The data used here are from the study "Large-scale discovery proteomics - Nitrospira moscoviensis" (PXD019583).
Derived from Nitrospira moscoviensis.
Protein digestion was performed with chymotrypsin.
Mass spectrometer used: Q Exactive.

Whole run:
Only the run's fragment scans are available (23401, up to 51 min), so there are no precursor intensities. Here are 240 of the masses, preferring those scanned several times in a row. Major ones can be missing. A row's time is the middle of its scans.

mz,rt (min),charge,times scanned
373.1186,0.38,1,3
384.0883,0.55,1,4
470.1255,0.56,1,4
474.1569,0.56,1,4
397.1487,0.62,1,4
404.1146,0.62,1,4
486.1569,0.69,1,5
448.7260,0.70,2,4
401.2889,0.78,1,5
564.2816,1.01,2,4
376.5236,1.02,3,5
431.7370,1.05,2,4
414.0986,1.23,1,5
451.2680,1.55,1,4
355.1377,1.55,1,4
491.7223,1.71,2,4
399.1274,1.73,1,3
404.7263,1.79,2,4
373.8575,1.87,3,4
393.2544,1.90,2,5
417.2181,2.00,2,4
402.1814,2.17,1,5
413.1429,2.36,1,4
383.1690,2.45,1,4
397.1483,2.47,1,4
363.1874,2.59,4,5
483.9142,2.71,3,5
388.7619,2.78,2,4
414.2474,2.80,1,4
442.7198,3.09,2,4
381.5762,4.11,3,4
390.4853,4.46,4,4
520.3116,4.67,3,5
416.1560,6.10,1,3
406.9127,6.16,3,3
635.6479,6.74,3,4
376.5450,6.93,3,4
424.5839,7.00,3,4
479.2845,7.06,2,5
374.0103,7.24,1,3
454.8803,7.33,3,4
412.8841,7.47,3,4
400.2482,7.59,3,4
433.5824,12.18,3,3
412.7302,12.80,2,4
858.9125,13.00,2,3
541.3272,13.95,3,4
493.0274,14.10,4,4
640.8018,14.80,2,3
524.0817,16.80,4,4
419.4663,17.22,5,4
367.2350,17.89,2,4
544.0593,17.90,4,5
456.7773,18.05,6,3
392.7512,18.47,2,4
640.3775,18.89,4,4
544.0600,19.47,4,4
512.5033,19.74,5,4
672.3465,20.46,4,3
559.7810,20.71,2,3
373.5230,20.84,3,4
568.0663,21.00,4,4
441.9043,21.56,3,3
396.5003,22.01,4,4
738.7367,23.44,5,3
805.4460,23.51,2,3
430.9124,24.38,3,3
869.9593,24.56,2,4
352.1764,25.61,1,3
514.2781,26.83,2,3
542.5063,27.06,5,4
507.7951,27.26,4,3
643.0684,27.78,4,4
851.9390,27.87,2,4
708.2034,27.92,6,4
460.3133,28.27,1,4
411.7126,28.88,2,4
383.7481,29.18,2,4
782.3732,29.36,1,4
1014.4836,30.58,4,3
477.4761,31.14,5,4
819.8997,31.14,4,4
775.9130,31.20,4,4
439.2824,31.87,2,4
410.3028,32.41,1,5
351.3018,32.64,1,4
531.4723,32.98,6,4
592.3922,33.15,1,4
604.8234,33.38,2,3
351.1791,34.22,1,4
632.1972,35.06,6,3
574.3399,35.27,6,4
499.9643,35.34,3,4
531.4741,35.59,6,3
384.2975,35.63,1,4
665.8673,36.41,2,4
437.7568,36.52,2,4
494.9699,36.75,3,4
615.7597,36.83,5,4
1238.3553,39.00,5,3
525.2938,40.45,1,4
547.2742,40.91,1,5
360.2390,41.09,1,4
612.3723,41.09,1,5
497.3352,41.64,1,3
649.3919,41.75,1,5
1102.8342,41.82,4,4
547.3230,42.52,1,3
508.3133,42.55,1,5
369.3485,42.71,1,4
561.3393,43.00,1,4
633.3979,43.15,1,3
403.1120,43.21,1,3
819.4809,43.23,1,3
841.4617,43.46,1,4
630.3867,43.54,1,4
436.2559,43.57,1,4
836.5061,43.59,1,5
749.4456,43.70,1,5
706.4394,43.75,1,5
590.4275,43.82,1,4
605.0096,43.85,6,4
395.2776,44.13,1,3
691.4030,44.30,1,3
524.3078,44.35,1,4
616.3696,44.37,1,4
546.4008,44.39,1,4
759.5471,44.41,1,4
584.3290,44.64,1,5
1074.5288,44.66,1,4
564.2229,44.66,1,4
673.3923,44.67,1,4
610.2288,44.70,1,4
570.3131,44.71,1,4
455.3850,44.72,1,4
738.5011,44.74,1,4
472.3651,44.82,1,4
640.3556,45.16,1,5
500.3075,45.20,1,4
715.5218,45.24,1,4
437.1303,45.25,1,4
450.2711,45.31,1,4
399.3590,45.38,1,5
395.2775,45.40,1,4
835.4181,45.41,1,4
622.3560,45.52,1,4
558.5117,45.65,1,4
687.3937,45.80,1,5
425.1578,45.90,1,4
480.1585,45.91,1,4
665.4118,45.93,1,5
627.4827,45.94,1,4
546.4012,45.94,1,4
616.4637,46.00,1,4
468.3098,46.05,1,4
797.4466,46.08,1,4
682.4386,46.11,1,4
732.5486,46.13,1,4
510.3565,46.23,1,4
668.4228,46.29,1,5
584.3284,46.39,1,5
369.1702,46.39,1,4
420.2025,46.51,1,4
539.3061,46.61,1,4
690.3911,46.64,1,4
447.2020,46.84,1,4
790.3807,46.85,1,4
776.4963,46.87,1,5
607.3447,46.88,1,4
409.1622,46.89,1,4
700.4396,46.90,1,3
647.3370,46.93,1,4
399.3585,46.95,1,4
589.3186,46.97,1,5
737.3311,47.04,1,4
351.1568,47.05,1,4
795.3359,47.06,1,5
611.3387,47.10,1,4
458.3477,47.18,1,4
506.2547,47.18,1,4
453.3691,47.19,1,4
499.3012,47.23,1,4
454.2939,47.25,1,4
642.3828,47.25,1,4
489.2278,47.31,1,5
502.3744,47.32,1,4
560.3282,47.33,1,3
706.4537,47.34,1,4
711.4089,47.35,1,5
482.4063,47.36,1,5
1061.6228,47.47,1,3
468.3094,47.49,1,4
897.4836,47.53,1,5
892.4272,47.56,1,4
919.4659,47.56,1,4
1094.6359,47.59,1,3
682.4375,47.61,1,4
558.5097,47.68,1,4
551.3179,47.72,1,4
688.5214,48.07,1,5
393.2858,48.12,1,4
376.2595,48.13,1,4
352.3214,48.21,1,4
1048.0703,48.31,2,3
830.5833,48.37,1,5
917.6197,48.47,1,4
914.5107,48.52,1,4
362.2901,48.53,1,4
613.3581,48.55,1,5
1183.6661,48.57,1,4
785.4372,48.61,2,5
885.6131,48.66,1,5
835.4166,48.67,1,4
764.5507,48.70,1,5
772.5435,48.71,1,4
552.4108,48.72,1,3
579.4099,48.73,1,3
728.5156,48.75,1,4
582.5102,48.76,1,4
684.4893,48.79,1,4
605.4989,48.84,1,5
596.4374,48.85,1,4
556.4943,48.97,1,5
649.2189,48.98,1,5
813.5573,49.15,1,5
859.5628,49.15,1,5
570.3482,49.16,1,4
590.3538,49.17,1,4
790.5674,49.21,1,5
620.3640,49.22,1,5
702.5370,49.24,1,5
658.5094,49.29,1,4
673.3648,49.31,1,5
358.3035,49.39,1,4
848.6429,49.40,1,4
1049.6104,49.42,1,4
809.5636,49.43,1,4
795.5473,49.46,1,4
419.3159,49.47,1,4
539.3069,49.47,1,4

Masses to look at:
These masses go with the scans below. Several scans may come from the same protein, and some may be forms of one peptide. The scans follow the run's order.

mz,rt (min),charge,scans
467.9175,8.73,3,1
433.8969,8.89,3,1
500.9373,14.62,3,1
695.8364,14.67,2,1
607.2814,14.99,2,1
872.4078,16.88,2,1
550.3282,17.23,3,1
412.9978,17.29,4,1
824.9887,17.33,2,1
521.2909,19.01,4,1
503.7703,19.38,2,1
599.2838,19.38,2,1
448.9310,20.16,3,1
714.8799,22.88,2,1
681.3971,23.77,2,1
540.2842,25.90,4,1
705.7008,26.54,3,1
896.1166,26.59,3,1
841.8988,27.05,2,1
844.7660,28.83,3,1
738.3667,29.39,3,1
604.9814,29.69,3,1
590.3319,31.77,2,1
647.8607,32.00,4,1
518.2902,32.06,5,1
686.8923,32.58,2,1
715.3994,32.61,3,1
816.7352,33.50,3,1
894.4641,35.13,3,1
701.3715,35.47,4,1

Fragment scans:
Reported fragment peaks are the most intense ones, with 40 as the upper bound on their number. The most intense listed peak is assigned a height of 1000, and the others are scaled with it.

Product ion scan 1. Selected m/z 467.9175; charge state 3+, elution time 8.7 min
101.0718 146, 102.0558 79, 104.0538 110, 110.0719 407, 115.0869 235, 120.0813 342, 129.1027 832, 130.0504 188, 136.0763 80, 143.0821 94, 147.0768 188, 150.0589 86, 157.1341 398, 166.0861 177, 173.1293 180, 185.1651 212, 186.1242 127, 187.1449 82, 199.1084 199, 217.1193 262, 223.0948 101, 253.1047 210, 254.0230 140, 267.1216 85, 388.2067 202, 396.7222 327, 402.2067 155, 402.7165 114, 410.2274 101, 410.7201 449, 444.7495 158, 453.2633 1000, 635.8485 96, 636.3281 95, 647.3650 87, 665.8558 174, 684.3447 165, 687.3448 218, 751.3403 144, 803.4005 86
Peak assignments: a2 at 115.0869; y13 2+ at 665.8558; b7 at 684.3447; immonium Q at 101.0718; immonium M at 104.0538; b2 at 143.0821; y6 at 647.3650; y1 at 150.0589; immonium E at 102.0558
Best hit: AAQRAGEAAARKAM
Estimated confidence: 90%
Protein: Small ribosomal subunit protein uS11 (rpsK, A0A0K2G9W5)

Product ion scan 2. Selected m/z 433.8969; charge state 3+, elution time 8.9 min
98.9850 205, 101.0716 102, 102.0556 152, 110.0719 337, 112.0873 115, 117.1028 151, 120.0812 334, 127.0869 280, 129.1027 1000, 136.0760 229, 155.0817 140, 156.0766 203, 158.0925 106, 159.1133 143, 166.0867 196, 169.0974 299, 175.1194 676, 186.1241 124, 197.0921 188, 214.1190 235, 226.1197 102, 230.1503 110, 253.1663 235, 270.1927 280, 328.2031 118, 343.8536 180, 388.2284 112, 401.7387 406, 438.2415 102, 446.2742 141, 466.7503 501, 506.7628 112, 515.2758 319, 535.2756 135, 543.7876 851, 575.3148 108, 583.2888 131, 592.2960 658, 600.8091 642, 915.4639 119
Peak assignments: y11 2+ at 543.7876; y1 at 175.1194; y12-NH3 2+ at 592.2960; y12 2+ at 600.8091; y9 2+ at 466.7503; y10 2+ at 515.2758; y2-H2O at 270.1927; int GP-CO at 127.0869; b2 at 214.1190; b2-NH3 at 197.0921; y10 3+ at 343.8536; immonium E at 102.0556; y4 at 446.2742; int GP at 155.0817; y11-NH3 2+ at 535.2756; a2 at 186.1241; y9-NH3 at 915.4639; immonium R-NH3 at 112.0873; y10-NH3 2+ at 506.7628; y5 at 575.3148; y1-NH3 at 158.0925; y8 2+ at 438.2415
Best hit: VNGPGSGRESAIR
Estimated confidence: 99%
Protein: Small ribosomal subunit protein uS11 (rpsK, A0A0K2G9W5)

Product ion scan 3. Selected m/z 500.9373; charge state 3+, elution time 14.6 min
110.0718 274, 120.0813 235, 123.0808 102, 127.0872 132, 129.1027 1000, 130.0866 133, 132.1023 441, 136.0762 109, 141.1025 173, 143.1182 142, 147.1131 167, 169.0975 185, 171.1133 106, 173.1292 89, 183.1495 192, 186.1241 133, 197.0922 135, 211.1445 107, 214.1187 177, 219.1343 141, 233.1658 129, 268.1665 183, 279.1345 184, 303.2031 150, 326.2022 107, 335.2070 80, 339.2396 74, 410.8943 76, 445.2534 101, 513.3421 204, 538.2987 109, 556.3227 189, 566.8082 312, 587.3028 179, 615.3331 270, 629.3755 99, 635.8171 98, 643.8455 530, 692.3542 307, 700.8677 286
Peak assignments: y13 2+ at 643.8455; y1 at 132.1023; y11 2+ at 566.8082; y14-NH3 2+ at 692.3542; y14 2+ at 700.8677; y12 2+ at 615.3331; b2 at 214.1187; y2 at 219.1343; b2-NH3 at 197.0922; a2 at 186.1241; y10 2+ at 538.2987
Best hit: VNGPGSGRESAIRSL at M+1
Estimated confidence: 99%
Protein: Small ribosomal subunit protein uS11 (rpsK, A0A0K2G9W5)

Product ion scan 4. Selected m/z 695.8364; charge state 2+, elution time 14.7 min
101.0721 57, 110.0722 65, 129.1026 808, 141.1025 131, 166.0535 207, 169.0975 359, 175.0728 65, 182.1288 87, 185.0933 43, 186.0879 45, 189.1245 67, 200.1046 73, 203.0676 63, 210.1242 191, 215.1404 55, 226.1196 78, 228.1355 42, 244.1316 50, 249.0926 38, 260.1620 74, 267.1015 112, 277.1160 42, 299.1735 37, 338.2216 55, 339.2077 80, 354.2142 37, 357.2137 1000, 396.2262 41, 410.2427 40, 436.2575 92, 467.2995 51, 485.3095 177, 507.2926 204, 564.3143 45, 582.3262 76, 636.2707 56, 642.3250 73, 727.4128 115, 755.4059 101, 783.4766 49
Peak assignments: y1 at 166.0535; a6 at 727.4128; y2 at 267.1015; b6 at 755.4059; b5 at 642.3250; y7 at 636.2707; a2 at 215.1404; y2-H2O at 249.0926
Best hit: EIERNLPGGGTTM[+15.9949]
Estimated confidence: 70%
Protein: Negative regulator of genetic competence ClpC/MecB (clpC, A0A0K2GD33), if the peptide is right

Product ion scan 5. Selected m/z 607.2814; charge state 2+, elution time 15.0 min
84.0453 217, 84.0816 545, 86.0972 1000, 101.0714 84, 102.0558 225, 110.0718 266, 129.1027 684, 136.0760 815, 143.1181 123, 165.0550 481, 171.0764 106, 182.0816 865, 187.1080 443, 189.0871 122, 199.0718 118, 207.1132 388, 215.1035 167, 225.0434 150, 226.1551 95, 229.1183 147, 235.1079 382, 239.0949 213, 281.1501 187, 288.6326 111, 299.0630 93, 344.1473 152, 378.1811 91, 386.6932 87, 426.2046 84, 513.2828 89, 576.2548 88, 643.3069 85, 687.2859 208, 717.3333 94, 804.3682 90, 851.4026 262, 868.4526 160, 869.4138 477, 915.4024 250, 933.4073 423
Peak assignments: immonium L/I at 86.0972; y1 at 182.0816; immonium Y at 136.0760; b8-CH4SO at 869.4138; int DV-CO at 187.1080; b8 at 933.4073; b8-H2O at 915.4024; a1 at 102.0558; immonium E-H2O at 84.0453; b6-H2O at 687.2859; y2 at 281.1501; int DV at 215.1035; b6-H2O 2+ at 344.1473; int ID at 229.1183; a2 at 189.0871; b2-H2O at 199.0718; immonium Q at 101.0714
Best hit: ESGM[+15.9949]RQIDVY
Estimated confidence: 60%
Protein: Small ribosomal subunit protein uS11 (rpsK, A0A0K2G9W5), if the peptide is right

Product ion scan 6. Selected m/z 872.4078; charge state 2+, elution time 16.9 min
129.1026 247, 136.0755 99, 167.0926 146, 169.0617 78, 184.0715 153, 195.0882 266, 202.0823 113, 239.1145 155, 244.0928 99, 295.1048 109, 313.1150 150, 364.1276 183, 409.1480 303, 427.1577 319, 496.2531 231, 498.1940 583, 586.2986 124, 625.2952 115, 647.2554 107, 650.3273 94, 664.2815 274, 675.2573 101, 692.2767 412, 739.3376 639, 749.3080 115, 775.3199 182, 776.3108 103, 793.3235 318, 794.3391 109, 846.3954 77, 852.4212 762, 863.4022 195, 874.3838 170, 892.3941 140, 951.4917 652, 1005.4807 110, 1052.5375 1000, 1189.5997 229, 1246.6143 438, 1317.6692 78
Peak assignments: y9 at 1052.5375; y7 at 852.4212; y8 at 951.4917; y6 at 739.3376; b6 at 498.1940; y11 at 1246.6143; b8 at 692.2767; b5 at 427.1577; b9 at 793.3235; b5-H2O at 409.1480; a8 at 664.2815; int GH at 195.0882; y4 at 496.2531; y10 at 1189.5997; prec-H2O 2+ at 863.4022; b9-H2O at 775.3199; b10-H2O at 874.3838; int HT at 239.1145; int SN-H2O at 184.0715; b4 at 313.1150; int GH-CO at 167.0926; b10 at 892.3941; y10-H2O 2+ at 586.2986; y5 at 625.2952; int SN at 202.0823; b11 at 1005.4807; b4-H2O at 295.1048; int NE at 244.0928; immonium Y at 136.0755; y12-H2O 2+ at 650.3273; y12 at 1317.6692; b2 at 169.0617
Best hit: [-17.0265]-QGGSNAGHTVINERGTY
Estimated confidence: 99%
Protein: Adenylosuccinate synthetase (purA, A0A0K2GHK8)

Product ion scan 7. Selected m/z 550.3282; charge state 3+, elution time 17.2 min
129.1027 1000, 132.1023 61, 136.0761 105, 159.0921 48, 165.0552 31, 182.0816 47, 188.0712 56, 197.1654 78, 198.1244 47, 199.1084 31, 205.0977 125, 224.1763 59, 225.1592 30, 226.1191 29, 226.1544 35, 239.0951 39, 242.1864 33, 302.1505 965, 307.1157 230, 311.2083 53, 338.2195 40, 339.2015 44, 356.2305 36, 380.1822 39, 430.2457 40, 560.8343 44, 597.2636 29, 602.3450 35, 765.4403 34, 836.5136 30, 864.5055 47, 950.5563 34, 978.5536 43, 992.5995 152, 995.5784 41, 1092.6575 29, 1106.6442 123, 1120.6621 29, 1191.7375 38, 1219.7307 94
Peak assignments: y2 at 302.1505; y1 at 205.0977; b12 at 1219.7307; b2-H2O at 224.1763; immonium W at 159.0921; int PQ-CO at 198.1244; b3-NH3 at 339.2015; b11 2+ at 560.8343; y3 at 430.2457; b3-H2O at 338.2195; a12 at 1191.7375; b3 at 356.2305; int KP at 226.1544; b9 at 950.5563; b2 at 242.1864; b2-NH3 at 225.1592; b7 at 836.5136; b11 at 1120.6621; int PQ at 226.1191
Best hit: KLNPQVRGGVAVKPW
Estimated confidence: 99%
Protein: PorV/PorQ family protein (NITMOv2_2288, A0A0K2GCV8)

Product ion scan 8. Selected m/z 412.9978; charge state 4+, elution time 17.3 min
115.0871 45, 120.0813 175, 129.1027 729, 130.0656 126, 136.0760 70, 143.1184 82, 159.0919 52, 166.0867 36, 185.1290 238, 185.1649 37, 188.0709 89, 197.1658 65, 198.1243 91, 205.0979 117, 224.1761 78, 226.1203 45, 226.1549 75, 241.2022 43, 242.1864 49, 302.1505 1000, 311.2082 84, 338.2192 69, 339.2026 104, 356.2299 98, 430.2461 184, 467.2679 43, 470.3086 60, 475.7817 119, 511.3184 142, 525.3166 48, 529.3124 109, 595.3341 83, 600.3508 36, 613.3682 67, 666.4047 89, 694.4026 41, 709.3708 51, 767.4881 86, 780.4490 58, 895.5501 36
The same neutral mass as scan 7, at another charge and at about the same time. Recurring here: that scan's b2, b3, y1, y2 and y3.
Peak assignments: y2 at 302.1505; y3 at 430.2461; b9 2+ at 475.7817; y1 at 205.0979; y4 at 529.3124; b3-NH3 at 339.2026; b3 at 356.2299; int PQ-CO at 198.1243; int PQVRGG at 595.3341; b2-H2O at 224.1761; int KP at 226.1549; b3-H2O at 338.2192; immonium W at 159.0919; b2 at 242.1864; b10 2+ at 525.3166; int PQ at 226.1203; b9-NH3 2+ at 467.2679; y5 at 600.3508
Best hit: KLNPQVRGGVAVKPW
Estimated confidence: 99%
Protein: PorV/PorQ family protein (NITMOv2_2288, A0A0K2GCV8)

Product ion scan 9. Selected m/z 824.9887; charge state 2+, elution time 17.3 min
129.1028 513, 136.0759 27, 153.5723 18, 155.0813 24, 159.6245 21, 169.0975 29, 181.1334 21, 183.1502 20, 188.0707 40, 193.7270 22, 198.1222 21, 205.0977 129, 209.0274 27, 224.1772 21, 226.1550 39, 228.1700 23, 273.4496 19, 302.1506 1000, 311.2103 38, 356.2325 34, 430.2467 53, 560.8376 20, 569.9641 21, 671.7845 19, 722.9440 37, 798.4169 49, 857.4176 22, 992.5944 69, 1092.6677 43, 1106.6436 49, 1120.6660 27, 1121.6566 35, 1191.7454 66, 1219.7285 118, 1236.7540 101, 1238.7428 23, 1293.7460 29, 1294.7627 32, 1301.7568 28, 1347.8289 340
Same neutral mass as scan 7, in a different charge state and at about the same time. Recurring here: that scan's b3, b11, b11 2+, b12, y1, y2 and y3.
Peak assignments: y2 at 302.1506; b13 at 1347.8289; y1 at 205.0977; b12 at 1219.7285; y3 at 430.2467; a11 at 1092.6677; int KP at 226.1550; b14 2+ at 722.9440; b3 at 356.2325; y12 at 1293.7460; b11 at 1120.6660; int VK at 228.1700; b2-H2O at 224.1772; b11 2+ at 560.8376
Best hit: KLNPQVRGGVAVKPW
Estimated confidence: 90%
Protein: PorV/PorQ family protein (NITMOv2_2288, A0A0K2GCV8)

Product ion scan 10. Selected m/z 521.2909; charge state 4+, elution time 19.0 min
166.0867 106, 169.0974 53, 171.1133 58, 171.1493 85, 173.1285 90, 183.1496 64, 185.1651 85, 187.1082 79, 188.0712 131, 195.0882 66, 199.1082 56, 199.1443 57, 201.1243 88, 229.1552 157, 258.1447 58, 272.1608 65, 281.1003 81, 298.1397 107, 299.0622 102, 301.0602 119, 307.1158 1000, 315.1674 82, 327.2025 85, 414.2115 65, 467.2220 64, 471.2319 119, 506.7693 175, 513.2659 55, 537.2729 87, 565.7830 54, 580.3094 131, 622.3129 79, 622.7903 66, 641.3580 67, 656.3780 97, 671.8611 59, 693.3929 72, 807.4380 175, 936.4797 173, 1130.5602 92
Peak assignments: y6 at 807.4380; y7 at 936.4797; y4 at 580.3094; b3-NH3 at 298.1397; y9 at 1130.5602; y8 2+ at 537.2729; int PTK at 327.2025; b3 at 315.1674; y5 at 693.3929; b6 at 641.3580; y3 at 467.2220; y11 2+ at 671.8611; b5 at 513.2659; y9 2+ at 565.7830; b2-NH3 at 169.0974
Best hit: KGEPTKVVIGHENILREY
Estimated confidence: 99%
Protein: Acyl-[acyl-carrier-protein]--UDP-N-acetylglucosamine O-acyltransferase (lpxA, A0A0K2GG54)

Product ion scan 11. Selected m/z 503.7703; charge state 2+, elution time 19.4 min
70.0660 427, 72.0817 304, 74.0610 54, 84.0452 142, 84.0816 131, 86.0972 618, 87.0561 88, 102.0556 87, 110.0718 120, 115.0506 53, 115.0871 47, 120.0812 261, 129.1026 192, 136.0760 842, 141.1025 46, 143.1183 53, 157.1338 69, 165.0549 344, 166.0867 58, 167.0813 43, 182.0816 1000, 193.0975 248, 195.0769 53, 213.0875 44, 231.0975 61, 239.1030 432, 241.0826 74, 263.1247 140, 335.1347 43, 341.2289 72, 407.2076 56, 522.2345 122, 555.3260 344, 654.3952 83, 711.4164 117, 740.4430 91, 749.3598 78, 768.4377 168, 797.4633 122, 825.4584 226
Peak assignments: y1 at 182.0816; immonium Y at 136.0760; immonium L/I at 86.0972; y2 at 239.1030; b5 at 555.3260; immonium V at 72.0817; b9 at 825.4584; b8 at 768.4377; a9 at 797.4633; b7 at 711.4164; a8 at 740.4430; int GG-CO at 87.0561; b6 at 654.3952; b3 at 341.2289; a2 at 157.1338; int GG at 115.0506; y4-H2O at 335.1347
Best hit: ALRVDVGGGY
Estimated confidence: 99%
Protein: PorV/PorQ family protein (NITMOv2_2288, A0A0K2GCV8)

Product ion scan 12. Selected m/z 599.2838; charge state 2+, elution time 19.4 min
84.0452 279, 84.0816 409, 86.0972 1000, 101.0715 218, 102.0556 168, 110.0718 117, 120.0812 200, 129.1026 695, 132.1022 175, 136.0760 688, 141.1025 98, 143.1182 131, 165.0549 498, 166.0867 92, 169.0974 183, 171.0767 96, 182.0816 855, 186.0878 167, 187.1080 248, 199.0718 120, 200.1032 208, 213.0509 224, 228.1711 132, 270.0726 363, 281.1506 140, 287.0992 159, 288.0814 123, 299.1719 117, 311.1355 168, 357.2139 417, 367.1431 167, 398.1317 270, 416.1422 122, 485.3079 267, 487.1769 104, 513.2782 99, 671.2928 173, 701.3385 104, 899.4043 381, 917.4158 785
Peak assignments: immonium L/I at 86.0972; y1 at 182.0816; b8 at 917.4158; immonium Y at 136.0760; b8-H2O at 899.4043; immonium E-H2O at 84.0452; immonium Q at 101.0715; b6-H2O at 671.2928; a1 at 102.0556; y2 at 281.1506; b2-H2O at 199.0718; int RQID at 513.2782
Best hit: ESGMRQIDVY
Estimated confidence: 60%
Protein: Small ribosomal subunit protein uS11 (rpsK, A0A0K2G9W5), if the peptide is right

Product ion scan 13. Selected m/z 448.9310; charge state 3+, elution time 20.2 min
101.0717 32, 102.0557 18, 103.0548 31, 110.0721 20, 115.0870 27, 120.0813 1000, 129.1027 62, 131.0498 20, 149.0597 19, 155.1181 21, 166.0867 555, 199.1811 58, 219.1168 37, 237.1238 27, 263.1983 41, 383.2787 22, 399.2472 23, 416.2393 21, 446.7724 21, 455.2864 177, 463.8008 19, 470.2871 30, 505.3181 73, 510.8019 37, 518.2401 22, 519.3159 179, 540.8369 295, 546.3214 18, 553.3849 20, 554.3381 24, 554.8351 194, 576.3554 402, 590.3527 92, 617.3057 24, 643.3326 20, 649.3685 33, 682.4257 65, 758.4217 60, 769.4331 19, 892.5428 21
Peak assignments: immonium F at 120.0813; y1 at 166.0867; b10 2+ at 554.8351; b9 2+ at 519.3159; b8 2+ at 455.2864; b11 2+ at 590.3527; b6 at 682.4257; a2 at 199.1811; b9-NH3 2+ at 510.8019; immonium Q at 101.0717; y2 at 237.1238; b3 at 383.2787; b8-NH3 at 892.5428; b8-NH3 2+ at 446.7724; b5 at 553.3849; immonium E at 102.0557; b10-NH3 2+ at 546.3214
Best hit: LLRGLEARQAAF
Estimated confidence: 99%
Protein: PorV/PorQ family protein (NITMOv2_2288, A0A0K2GCV8)

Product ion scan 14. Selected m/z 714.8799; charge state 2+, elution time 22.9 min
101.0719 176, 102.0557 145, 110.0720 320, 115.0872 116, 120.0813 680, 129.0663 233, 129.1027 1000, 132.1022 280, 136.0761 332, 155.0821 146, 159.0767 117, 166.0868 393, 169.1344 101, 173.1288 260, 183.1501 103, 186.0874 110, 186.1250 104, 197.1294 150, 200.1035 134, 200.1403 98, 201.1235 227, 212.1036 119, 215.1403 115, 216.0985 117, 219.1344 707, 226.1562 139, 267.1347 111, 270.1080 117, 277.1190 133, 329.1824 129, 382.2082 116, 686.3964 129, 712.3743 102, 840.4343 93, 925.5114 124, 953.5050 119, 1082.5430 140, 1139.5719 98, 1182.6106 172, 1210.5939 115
Peak assignments: y2 at 219.1344; y1 at 132.1022; b2 at 129.0663; y2-H2O at 201.1235; a2 at 101.0719; immonium E at 102.0557; b3 at 200.1035; y4-H2O at 329.1824; int GAS at 216.0985; b7 at 712.3743; b12 at 1139.5719; b9 at 840.4343
Best hit: AGANLERAGLEGASL
Estimated confidence: 99%
Protein: Pentapeptide repeat protein (NITMOv2_3836, A0A0K2GGY8)

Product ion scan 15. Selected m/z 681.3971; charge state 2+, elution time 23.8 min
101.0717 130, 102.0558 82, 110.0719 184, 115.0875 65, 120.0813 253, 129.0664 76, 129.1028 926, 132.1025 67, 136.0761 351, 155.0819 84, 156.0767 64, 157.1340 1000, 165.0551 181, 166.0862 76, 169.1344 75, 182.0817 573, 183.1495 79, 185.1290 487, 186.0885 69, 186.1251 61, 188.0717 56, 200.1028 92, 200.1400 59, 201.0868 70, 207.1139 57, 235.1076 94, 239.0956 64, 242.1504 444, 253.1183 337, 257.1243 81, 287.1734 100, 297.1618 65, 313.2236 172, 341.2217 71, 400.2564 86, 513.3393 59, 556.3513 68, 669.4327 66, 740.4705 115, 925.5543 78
Peak assignments: a2 at 157.1340; y1 at 182.0817; b2 at 185.1290; b3 at 242.1504; immonium Y at 136.0761; y2 at 253.1183; a4 at 313.2236; immonium Q at 101.0717; b8 at 740.4705; int TGK at 287.1734; y2-H2O at 235.1076; int GAA at 200.1028; int TGKI at 400.2564; int QGA at 257.1243; int GA at 129.0664; b4 at 341.2217; int QG at 186.0885; int GK at 186.1251
Best hit: AIGVTGKIIQGAAY
Estimated confidence: 90%
Protein: PorV/PorQ family protein (NITMOv2_2288, A0A0K2GCV8)

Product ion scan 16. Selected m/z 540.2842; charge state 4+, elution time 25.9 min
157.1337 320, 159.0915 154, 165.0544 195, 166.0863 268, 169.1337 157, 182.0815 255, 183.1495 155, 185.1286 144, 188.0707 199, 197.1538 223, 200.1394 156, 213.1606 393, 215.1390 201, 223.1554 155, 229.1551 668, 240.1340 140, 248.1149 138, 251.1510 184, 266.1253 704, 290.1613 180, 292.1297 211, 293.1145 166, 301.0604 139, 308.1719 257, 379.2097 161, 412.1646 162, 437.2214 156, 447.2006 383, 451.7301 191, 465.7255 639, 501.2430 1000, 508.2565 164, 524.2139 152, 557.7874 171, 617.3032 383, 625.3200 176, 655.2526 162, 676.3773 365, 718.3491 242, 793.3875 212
Peak assignments: b10 2+ at 501.2430; b3 at 266.1253; b9 2+ at 465.7255; int IV at 213.1606; y5 at 617.3032; y3 at 447.2006; int AI-CO at 157.1337; int GHI at 308.1719; y1 at 182.0815; y6 at 718.3491; b8 at 793.3875; y2-H2O at 292.1297; int LT at 215.1390; int HI at 251.1510; b11 2+ at 557.7874; y2-NH3 at 293.1145; b5 at 508.2565; b4 at 379.2097; int HI-CO at 223.1554; int AI at 185.1286; b3-H2O at 248.1149
Best hit: AGHIEIGDHAIVGGLTGIHQY
Estimated confidence: 99%
Protein: Acyl-[acyl-carrier-protein]--UDP-N-acetylglucosamine O-acyltransferase (lpxA, A0A0K2GG54)

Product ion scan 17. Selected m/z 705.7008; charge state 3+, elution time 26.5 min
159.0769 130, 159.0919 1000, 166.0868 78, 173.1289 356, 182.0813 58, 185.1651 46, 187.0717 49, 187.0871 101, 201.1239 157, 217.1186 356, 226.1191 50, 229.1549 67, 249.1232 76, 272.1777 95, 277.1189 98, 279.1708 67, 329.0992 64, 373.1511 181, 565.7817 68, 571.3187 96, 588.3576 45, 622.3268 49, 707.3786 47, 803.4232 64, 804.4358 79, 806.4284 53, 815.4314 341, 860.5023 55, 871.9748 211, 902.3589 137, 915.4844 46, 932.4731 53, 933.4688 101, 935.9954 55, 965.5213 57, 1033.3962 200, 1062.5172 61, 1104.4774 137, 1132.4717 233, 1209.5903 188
Peak assignments: immonium W at 159.0919; y2 at 217.1186; y15 2+ at 815.4314; y16 2+ at 871.9748; b3 at 373.1511; a2 at 159.0769; y10 2+ at 571.3187; y15-H2O 2+ at 806.4284; b2 at 187.0717
Best hit: DAWIGTSKDDRVRDLGIPT
Estimated confidence: 90%
Protein: Lipoprotein (NITMOv2_2293, A0A0K2GCW3)

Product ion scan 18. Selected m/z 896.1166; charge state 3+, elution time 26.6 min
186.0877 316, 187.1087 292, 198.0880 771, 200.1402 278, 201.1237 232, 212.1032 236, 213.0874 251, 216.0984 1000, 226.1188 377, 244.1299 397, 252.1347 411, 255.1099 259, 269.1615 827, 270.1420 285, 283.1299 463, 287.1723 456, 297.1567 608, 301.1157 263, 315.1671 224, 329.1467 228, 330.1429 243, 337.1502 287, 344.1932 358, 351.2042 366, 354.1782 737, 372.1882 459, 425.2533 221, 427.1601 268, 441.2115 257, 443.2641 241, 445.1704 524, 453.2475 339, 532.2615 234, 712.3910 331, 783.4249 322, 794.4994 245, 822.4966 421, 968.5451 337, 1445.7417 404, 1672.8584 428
Peak assignments: b3 at 216.0984; b3-H2O at 198.0880; b5-H2O at 354.1782; b4-H2O at 297.1567; y2 at 283.1299; b5 at 372.1882; a4 at 287.1723; y15 at 1672.8584; y13 at 1445.7417; int GSV at 244.1299; int GSV-H2O at 226.1188; a5 at 344.1932; b6-H2O at 453.2475; y9 at 968.5451; y6 at 712.3910; y7 at 783.4249; int GQ at 186.0877; int SV at 187.1087; int KA at 200.1402; int GQD at 301.1157; int SGGQ at 330.1429; int IS at 201.1237; int DVN at 329.1467; b4 at 315.1671
Best hit: AGSVGVSGGQDVNLTDNFGKAKISTTY
Estimated confidence: 90%
Protein: PorV/PorQ family protein (NITMOv2_2288, A0A0K2GCV8)

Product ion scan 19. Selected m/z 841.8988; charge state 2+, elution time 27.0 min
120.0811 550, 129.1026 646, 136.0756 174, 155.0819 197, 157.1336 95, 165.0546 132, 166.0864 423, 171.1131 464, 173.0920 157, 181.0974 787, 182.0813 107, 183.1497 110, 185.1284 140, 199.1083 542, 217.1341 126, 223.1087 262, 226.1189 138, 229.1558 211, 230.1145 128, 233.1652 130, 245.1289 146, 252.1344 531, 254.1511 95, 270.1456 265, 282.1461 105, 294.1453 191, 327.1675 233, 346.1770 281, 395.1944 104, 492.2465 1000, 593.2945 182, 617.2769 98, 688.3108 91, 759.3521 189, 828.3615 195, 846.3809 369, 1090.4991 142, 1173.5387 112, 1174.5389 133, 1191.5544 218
Peak assignments: y5 at 492.2465; int TP-H2O at 181.0974; immonium F at 120.0811; int TP at 199.1083; int PTA-H2O at 252.1344; int TP-CO at 171.1131; y1 at 166.0864; b8 at 846.3809; int PFT at 346.1770; int PTA at 270.1456; y2 at 223.1087; int AASP at 327.1675; b11 at 1191.5544; int TA-H2O at 155.0819; b8-H2O at 828.3615; y3 at 294.1453; b7 at 759.3521; y6 at 593.2945; int TA at 173.0920; int PF at 245.1289; b10 at 1090.4991; b2-NH3 at 226.1189; b11-H2O isotope at 1174.5389; int AAS at 230.1145; int PF-CO at 217.1341; b11-H2O at 1173.5387; y4 at 395.1944; b5 at 617.2769; b6 at 688.3108
Best hit: KNMQDAASPFTPTAGF
Estimated confidence: 99%
Protein: PorV/PorQ family protein (NITMOv2_2288, A0A0K2GCV8)

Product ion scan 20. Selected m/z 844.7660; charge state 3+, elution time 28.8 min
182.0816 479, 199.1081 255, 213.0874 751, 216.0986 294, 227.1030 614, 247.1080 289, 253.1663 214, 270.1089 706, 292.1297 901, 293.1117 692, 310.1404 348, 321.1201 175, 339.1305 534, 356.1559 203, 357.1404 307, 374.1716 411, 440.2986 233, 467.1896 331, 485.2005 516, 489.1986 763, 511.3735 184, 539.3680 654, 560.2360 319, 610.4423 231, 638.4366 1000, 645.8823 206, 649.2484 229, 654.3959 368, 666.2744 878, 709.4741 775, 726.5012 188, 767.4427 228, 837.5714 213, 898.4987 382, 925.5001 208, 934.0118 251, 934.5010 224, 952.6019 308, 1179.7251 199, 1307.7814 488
Peak assignments: b6 at 638.4366; y2-H2O at 292.1297; y6 at 666.2744; b7 at 709.4741; int PEFD at 489.1986; int PD at 213.0874; int PDG at 270.1089; y2-NH3 at 293.1117; b5 at 539.3680; int PE at 227.1030; int PDGSQ at 485.2005; b12 at 1307.7814; y1 at 182.0816; int PEF at 374.1716; b16 2+ at 898.4987; b12 2+ at 654.3959; y2 at 310.1404; int PEFDA at 560.2360; b9 at 952.6019; int PDGS at 357.1404; int SQ at 216.0986; int PE-CO at 199.1081; b17 2+ at 934.0118; b4 at 440.2986; a6 at 610.4423; y6-NH3 at 649.2484; b14 2+ at 767.4427; b2-NH3 at 253.1663; b8 at 837.5714; b17-NH3 2+ at 925.5001; b12-NH3 2+ at 645.8823; b11 at 1179.7251; a5 at 511.3735
Best hit: LRVAVVAKDLNQPEFDAPDGSQY
Estimated confidence: 99%
Protein: PorV/PorQ family protein (NITMOv2_2288, A0A0K2GCV8)

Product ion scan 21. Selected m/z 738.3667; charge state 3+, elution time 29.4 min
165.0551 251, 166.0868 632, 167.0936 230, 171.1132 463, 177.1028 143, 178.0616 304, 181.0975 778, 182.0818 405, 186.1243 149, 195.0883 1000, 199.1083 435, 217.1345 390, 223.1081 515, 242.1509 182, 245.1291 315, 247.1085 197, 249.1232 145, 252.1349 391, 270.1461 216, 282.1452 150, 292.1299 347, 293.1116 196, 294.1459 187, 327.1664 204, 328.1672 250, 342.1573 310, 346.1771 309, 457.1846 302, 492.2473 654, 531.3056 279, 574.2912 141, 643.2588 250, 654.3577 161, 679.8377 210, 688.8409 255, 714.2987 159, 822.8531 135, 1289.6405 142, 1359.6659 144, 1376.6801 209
Compared with scan 19, the neutral mass is about 530.30 Da heavier. Shared peaks include scan 19's y1, y2, y3 and y5. Moved by the same mass: scan 19's b7 to 1289.6405 (b12 here), b8 to 1376.6801 (b13 here).
Peak assignments: y5 at 492.2473; y1 at 166.0868; y2 at 223.1081; int PTA-H2O at 252.1349; int PFT at 346.1771; b5 at 531.3056; b13 2+ at 688.8409; int PFT-H2O at 328.1672; int PTA at 270.1461; b13-H2O 2+ at 679.8377; b13 at 1376.6801; int AASP at 327.1664; y3 at 294.1459; b12 at 1289.6405; b10 2+ at 574.2912
Best hit: RVGAFKNMQDAASPFTPTAGF
Estimated confidence: 90%
Protein: PorV/PorQ family protein (NITMOv2_2288, A0A0K2GCV8)

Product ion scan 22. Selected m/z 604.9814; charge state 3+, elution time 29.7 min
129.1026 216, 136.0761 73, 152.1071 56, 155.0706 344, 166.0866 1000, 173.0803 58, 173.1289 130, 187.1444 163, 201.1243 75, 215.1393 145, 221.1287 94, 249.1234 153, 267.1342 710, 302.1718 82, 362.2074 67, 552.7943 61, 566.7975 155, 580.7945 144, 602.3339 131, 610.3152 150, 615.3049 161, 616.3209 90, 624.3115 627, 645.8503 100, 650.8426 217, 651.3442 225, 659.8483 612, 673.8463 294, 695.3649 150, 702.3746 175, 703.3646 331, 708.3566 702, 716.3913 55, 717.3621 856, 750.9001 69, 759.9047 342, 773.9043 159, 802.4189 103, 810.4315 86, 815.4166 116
Peak assignments: y1 at 166.0866; b14 2+ at 717.3621; y2 at 267.1342; b14-H2O 2+ at 708.3566; b12 2+ at 624.3115; b13 2+ at 673.8463; int LT-CO at 187.1444; b12-H2O 2+ at 615.3049; b15 2+ at 773.9043; y2-H2O at 249.1234; int LT at 215.1393; b11 2+ at 580.7945; int SL-CO at 173.1289; b16-H2O 2+ at 815.4166; int SLT at 302.1718; int SL at 201.1243; y3-H2O at 362.2074
Best hit: DFRERGALASGSVSLTF
Estimated confidence: 90%
Protein: PorV/PorQ family protein (NITMOv2_2288, A0A0K2GCV8)

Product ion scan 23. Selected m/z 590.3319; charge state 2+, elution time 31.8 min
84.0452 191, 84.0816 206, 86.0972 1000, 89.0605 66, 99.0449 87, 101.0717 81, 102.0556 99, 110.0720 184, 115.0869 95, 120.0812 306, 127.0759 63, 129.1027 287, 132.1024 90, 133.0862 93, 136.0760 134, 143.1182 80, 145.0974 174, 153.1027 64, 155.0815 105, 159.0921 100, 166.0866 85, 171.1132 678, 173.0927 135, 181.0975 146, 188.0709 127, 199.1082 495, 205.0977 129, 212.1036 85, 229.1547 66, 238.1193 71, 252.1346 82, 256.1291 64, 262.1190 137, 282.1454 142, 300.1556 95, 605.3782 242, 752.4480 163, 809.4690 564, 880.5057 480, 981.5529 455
Peak assignments: immonium L/I at 86.0972; a2 at 171.1132; y7 at 809.4690; b2 at 199.1082; y8 at 880.5057; y9 at 981.5529; immonium F at 120.0812; y5 at 605.3782; int TA-CO at 145.0974; y6 at 752.4480; b2-H2O at 181.0975; b3-H2O at 282.1454; int GFG at 262.1190; int TA at 173.0927; int GF at 205.0977; int TA-H2O at 155.0815; b3 at 300.1556; y1 at 166.0866
Best hit: TPTAGFGIRIF
Estimated confidence: 99%
Protein: PorV/PorQ family protein (NITMOv2_2288, A0A0K2GCV8)

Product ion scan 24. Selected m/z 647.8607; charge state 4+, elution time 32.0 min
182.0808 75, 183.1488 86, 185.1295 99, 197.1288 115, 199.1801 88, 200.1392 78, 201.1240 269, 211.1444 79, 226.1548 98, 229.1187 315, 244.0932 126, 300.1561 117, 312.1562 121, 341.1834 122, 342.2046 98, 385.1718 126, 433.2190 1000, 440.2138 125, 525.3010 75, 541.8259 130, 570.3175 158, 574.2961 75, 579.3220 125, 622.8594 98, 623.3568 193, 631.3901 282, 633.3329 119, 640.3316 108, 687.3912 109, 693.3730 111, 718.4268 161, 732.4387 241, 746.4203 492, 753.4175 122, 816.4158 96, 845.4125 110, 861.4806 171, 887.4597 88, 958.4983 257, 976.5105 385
Peak assignments: b6 at 746.4203; y9 at 976.5105; y6 at 631.3901; b8 at 958.4983; y7 at 732.4387; y8 at 861.4806; a6 at 718.4268; b10-H2O 2+ at 570.3175; b10 2+ at 579.3220; int PDK at 341.1834; y20 3+ at 753.4175; b3-H2O at 312.1562; b5 at 633.3329; int AID at 300.1561; b2-H2O at 197.1288; b12 2+ at 693.3730; int PDKAID at 640.3316; int IDL at 342.2046; int PDKAI at 525.3010
Best hit: ITDRFLPDKAIDLIDETGSRAKL at M+1
Estimated confidence: 90%
Protein: Negative regulator of genetic competence ClpC/MecB (clpC, A0A0K2GD33)

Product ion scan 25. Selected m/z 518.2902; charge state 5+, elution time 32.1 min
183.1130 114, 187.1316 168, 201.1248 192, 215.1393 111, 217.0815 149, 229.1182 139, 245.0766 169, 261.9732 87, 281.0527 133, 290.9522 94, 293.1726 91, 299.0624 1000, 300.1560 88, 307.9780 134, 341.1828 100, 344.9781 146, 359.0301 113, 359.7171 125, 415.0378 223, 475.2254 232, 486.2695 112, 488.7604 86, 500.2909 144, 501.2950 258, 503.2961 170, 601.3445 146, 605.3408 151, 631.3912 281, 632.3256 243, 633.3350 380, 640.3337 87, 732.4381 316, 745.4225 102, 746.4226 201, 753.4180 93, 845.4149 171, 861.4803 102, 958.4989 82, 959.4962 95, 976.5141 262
Peak assignments: b5 at 633.3350; y7 at 732.4381; y6 at 631.3912; y9 at 976.5141; b6 at 746.4226; a5 at 605.3408; b4 at 486.2695; b2 at 215.1393; y8 at 861.4803; int PDK at 341.1828; y9-NH3 at 959.4962; y20 3+ at 753.4180; int AID at 300.1560; int PDKAID at 640.3337; y9 2+ at 488.7604; b8 at 958.4989
Best hit: ITDRFLPDKAIDLIDETGSRAKL
Estimated confidence: 90%
Protein: Negative regulator of genetic competence ClpC/MecB (clpC, A0A0K2GD33)

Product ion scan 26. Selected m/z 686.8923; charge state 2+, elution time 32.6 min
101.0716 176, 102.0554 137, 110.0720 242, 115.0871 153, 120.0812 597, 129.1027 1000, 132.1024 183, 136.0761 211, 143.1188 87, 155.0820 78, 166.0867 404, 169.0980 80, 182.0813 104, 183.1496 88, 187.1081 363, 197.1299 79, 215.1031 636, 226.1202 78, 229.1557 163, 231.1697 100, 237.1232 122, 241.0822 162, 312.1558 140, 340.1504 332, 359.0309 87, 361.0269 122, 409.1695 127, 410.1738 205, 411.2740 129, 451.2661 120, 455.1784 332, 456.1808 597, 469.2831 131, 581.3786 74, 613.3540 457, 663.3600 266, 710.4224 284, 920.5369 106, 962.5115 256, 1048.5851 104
Compared with scan 13, this peptide measures about 28.00 Da heavier. Shared peaks include that scan's y1 and y2. Moved by the same mass, divided by the ion's charge: scan 13's b3 to 411.2740, b5 to 581.3786, b6 to 710.4224, b8 2+ to 469.2831.
Peak assignments: immonium F at 120.0812; y1 at 166.0867; b6 at 710.4224; y6 at 663.3600; y9 at 962.5115; immonium Q at 101.0716; immonium E at 102.0554; b8 2+ at 469.2831; b3 at 411.2740; y2 at 237.1232; b4-NH3 at 451.2661; b8-NH3 at 920.5369; b9-NH3 at 1048.5851; b5 at 581.3786
Best hit: [+27.9949]-LLRGLEARQAAF
Estimated confidence: 80%
Protein: PorV/PorQ family protein (NITMOv2_2288, A0A0K2GCV8), if the peptide is right

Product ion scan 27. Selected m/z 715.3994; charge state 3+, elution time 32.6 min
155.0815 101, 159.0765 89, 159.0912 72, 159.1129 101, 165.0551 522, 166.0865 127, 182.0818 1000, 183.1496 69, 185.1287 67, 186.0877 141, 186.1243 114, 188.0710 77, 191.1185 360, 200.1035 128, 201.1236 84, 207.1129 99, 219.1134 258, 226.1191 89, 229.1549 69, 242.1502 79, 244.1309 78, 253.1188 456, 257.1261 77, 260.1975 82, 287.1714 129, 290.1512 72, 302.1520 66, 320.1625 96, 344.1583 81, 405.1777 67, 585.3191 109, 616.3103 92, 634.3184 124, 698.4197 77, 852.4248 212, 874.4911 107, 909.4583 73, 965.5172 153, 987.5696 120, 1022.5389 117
Peak assignments: y1 at 182.0818; y2 at 253.1188; a2 at 191.1185; b2 at 219.1134; b8 at 852.4248; b9 at 965.5172; int QG at 186.0877; int TGK at 287.1714; int GAA at 200.1035; b6 at 634.3184; b10 at 1022.5389; int GK at 186.1243; int TFA at 320.1625; b6-H2O at 616.3103; int TG at 159.0765; int VT at 201.1236; int IQ at 242.1502; int DK at 244.1309; int QGA at 257.1261; b3 at 290.1512; int AI at 185.1287; b4 at 405.1777; int TFA-H2O at 302.1520
Best hit: AFADKTFAIGVTGKIIQGAAY at M+2
Estimated confidence: 90%
Protein: PorV/PorQ family protein (NITMOv2_2288, A0A0K2GCV8)

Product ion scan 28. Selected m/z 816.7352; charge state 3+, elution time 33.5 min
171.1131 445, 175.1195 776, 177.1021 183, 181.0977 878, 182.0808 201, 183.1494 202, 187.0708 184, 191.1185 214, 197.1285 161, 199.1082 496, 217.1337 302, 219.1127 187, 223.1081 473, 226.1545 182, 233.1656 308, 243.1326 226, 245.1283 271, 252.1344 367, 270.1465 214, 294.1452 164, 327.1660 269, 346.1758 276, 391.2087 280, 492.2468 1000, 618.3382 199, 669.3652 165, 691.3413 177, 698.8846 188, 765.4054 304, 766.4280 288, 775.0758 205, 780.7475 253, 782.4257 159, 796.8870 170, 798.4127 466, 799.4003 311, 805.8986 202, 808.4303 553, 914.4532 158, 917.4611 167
Peak assignments: y5 at 492.2468; y2 at 223.1081; int PTA-H2O at 252.1344; b7 at 765.4054; b3 at 391.2087; int PFT at 346.1758; int AASP at 327.1660; int PTA at 270.1465; b15 2+ at 805.8986; b6 at 618.3382; b12 2+ at 691.3413; b15-H2O 2+ at 796.8870; y3 at 294.1452
Best hit: SFRVGAFKNMQDAASPFTPTAGF at M+1
Estimated confidence: 90%
Protein: PorV/PorQ family protein (NITMOv2_2288, A0A0K2GCV8)

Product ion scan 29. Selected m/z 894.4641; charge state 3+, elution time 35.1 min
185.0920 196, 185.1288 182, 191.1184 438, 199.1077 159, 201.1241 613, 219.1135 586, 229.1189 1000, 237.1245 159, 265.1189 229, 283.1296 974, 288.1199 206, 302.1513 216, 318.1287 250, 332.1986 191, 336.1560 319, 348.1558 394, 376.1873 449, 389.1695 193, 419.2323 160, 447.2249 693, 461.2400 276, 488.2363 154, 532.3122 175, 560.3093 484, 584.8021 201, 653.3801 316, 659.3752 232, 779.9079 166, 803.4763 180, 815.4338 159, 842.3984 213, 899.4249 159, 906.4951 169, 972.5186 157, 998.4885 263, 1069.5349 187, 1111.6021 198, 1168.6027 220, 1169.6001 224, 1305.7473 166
Peak assignments: b2 at 229.1189; y2 at 283.1296; b4 at 447.2249; a2 at 201.1241; int FA at 219.1135; b5 at 560.3093; b3 at 376.1873; int FA-CO at 191.1184; int EFA at 348.1558; y3-H2O at 336.1560; int EFAI at 461.2400; int TTD at 318.1287; b6 at 659.3752; y2-H2O at 265.1189; int TDA at 288.1199; int TTDA at 389.1695; int FAI at 332.1986; int AI at 185.1288; a5 at 532.3122; a4 at 419.2323
Best hit: VEFAIVGPRAAGM[+15.9949]GGAGVAVTTDALATY
Estimated confidence: 60%
Protein: PorV/PorQ family protein (NITMOv2_2288, A0A0K2GCV8), if the peptide is right

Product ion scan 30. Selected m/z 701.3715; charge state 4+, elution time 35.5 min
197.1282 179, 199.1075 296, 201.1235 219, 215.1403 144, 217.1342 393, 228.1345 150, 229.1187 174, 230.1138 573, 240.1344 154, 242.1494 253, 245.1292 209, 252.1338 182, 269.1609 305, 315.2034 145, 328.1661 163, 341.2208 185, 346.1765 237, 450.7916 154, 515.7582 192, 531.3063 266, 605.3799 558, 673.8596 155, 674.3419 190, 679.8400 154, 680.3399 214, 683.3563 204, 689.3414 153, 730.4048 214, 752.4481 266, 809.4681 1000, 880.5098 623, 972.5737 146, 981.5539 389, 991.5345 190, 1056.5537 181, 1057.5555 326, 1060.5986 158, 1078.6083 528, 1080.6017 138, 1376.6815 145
Peak assignments: y7 at 809.4681; y8 at 880.5098; int AAS at 230.1138; y5 at 605.3799; y10 at 1078.6083; int PF-CO at 217.1342; y9 at 981.5539; int TP at 199.1075; b5 at 531.3063; y6 at 752.4481; int PFT at 346.1765; b13-H2O 2+ isotope at 680.3399; int PF at 245.1292; int PFT-H2O at 328.1661; y10-H2O at 1060.5986; b13-H2O 2+ at 679.8400; int VGA at 228.1345; b13 at 1376.6815
Best hit: RVGAFKNMQDAASPFTPTAGFGIRIF at M+3
Estimated confidence: 90%
Protein: PorV/PorQ family protein (NITMOv2_2288, A0A0K2GCV8)

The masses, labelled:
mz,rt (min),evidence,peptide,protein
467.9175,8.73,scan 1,AAQRAGEAAARKAM,rpsK
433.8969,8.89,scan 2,VNGPGSGRESAIR,rpsK
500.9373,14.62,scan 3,VNGPGSGRESAIRSL at M+1,rpsK
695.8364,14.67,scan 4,EIERNLPGGGTTM[+15.9949] (uncertain),"clpC, if the peptide is right"
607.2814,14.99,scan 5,ESGM[+15.9949]RQIDVY (uncertain),"rpsK, if the peptide is right"
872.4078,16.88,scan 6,[-17.0265]-QGGSNAGHTVINERGTY,purA
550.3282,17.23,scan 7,KLNPQVRGGVAVKPW,PorV/PorQ family protein (A0A0K2GCV8)
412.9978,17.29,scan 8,KLNPQVRGGVAVKPW,PorV/PorQ family protein (A0A0K2GCV8)
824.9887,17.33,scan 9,KLNPQVRGGVAVKPW,PorV/PorQ family protein (A0A0K2GCV8)
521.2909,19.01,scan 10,KGEPTKVVIGHENILREY,lpxA
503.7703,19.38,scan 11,ALRVDVGGGY,PorV/PorQ family protein (A0A0K2GCV8)
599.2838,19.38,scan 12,ESGMRQIDVY (uncertain),"rpsK, if the peptide is right"
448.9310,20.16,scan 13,LLRGLEARQAAF,PorV/PorQ family protein (A0A0K2GCV8)
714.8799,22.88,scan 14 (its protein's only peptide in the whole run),AGANLERAGLEGASL,Pentapeptide repeat protein (A0A0K2GGY8) (rests on one peptide)
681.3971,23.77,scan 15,AIGVTGKIIQGAAY,PorV/PorQ family protein (A0A0K2GCV8)
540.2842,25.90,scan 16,AGHIEIGDHAIVGGLTGIHQY,lpxA
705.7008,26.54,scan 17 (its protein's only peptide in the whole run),DAWIGTSKDDRVRDLGIPT,Lipoprotein (A0A0K2GCW3) (rests on one peptide)
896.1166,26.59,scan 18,AGSVGVSGGQDVNLTDNFGKAKISTTY,PorV/PorQ family protein (A0A0K2GCV8)
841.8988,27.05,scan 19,KNMQDAASPFTPTAGF,PorV/PorQ family protein (A0A0K2GCV8)
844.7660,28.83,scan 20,LRVAVVAKDLNQPEFDAPDGSQY,PorV/PorQ family protein (A0A0K2GCV8)
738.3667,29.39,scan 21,RVGAFKNMQDAASPFTPTAGF,PorV/PorQ family protein (A0A0K2GCV8)
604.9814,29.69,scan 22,DFRERGALASGSVSLTF,PorV/PorQ family protein (A0A0K2GCV8)
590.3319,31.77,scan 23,TPTAGFGIRIF,PorV/PorQ family protein (A0A0K2GCV8)
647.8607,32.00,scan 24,ITDRFLPDKAIDLIDETGSRAKL at M+1,clpC
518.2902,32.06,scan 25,ITDRFLPDKAIDLIDETGSRAKL,clpC
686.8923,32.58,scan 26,[+27.9949]-LLRGLEARQAAF (uncertain),"PorV/PorQ family protein (A0A0K2GCV8), if the peptide is right"
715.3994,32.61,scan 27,AFADKTFAIGVTGKIIQGAAY at M+2,PorV/PorQ family protein (A0A0K2GCV8)
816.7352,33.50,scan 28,SFRVGAFKNMQDAASPFTPTAGF at M+1,PorV/PorQ family protein (A0A0K2GCV8)
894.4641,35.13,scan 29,VEFAIVGPRAAGM[+15.9949]GGAGVAVTTDALATY (uncertain),"PorV/PorQ family protein (A0A0K2GCV8), if the peptide is right"
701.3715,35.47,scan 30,RVGAFKNMQDAASPFTPTAGFGIRIF at M+3,PorV/PorQ family protein (A0A0K2GCV8)

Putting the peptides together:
- Scans 1, 2 and 3: 3 peptides of Small ribosomal subunit protein uS11 (rpsK, A0A0K2G9W5). These scans cover residues 60-73 and 84-98 of its 127 residues. Scans 5 and 12 may belong here too.
- Scans 7, 8, 9, 11, 13, 15, 18, 19, 20, 21, 22, 23, 27, 28 and 30: 13 peptides of PorV/PorQ family protein (NITMOv2_2288, A0A0K2GCV8). These scans cover residues 160-171, 176-223, 237-274 and 314-368 of its 368 residues. Scans 26 and 29 may belong here too.
- Scans 10 and 16: 2 peptides of Acyl-[acyl-carrier-protein]--UDP-N-acetylglucosamine O-acyltransferase (lpxA, A0A0K2GG54). These scans cover residues 73-90 and 137-157 of its 270 residues.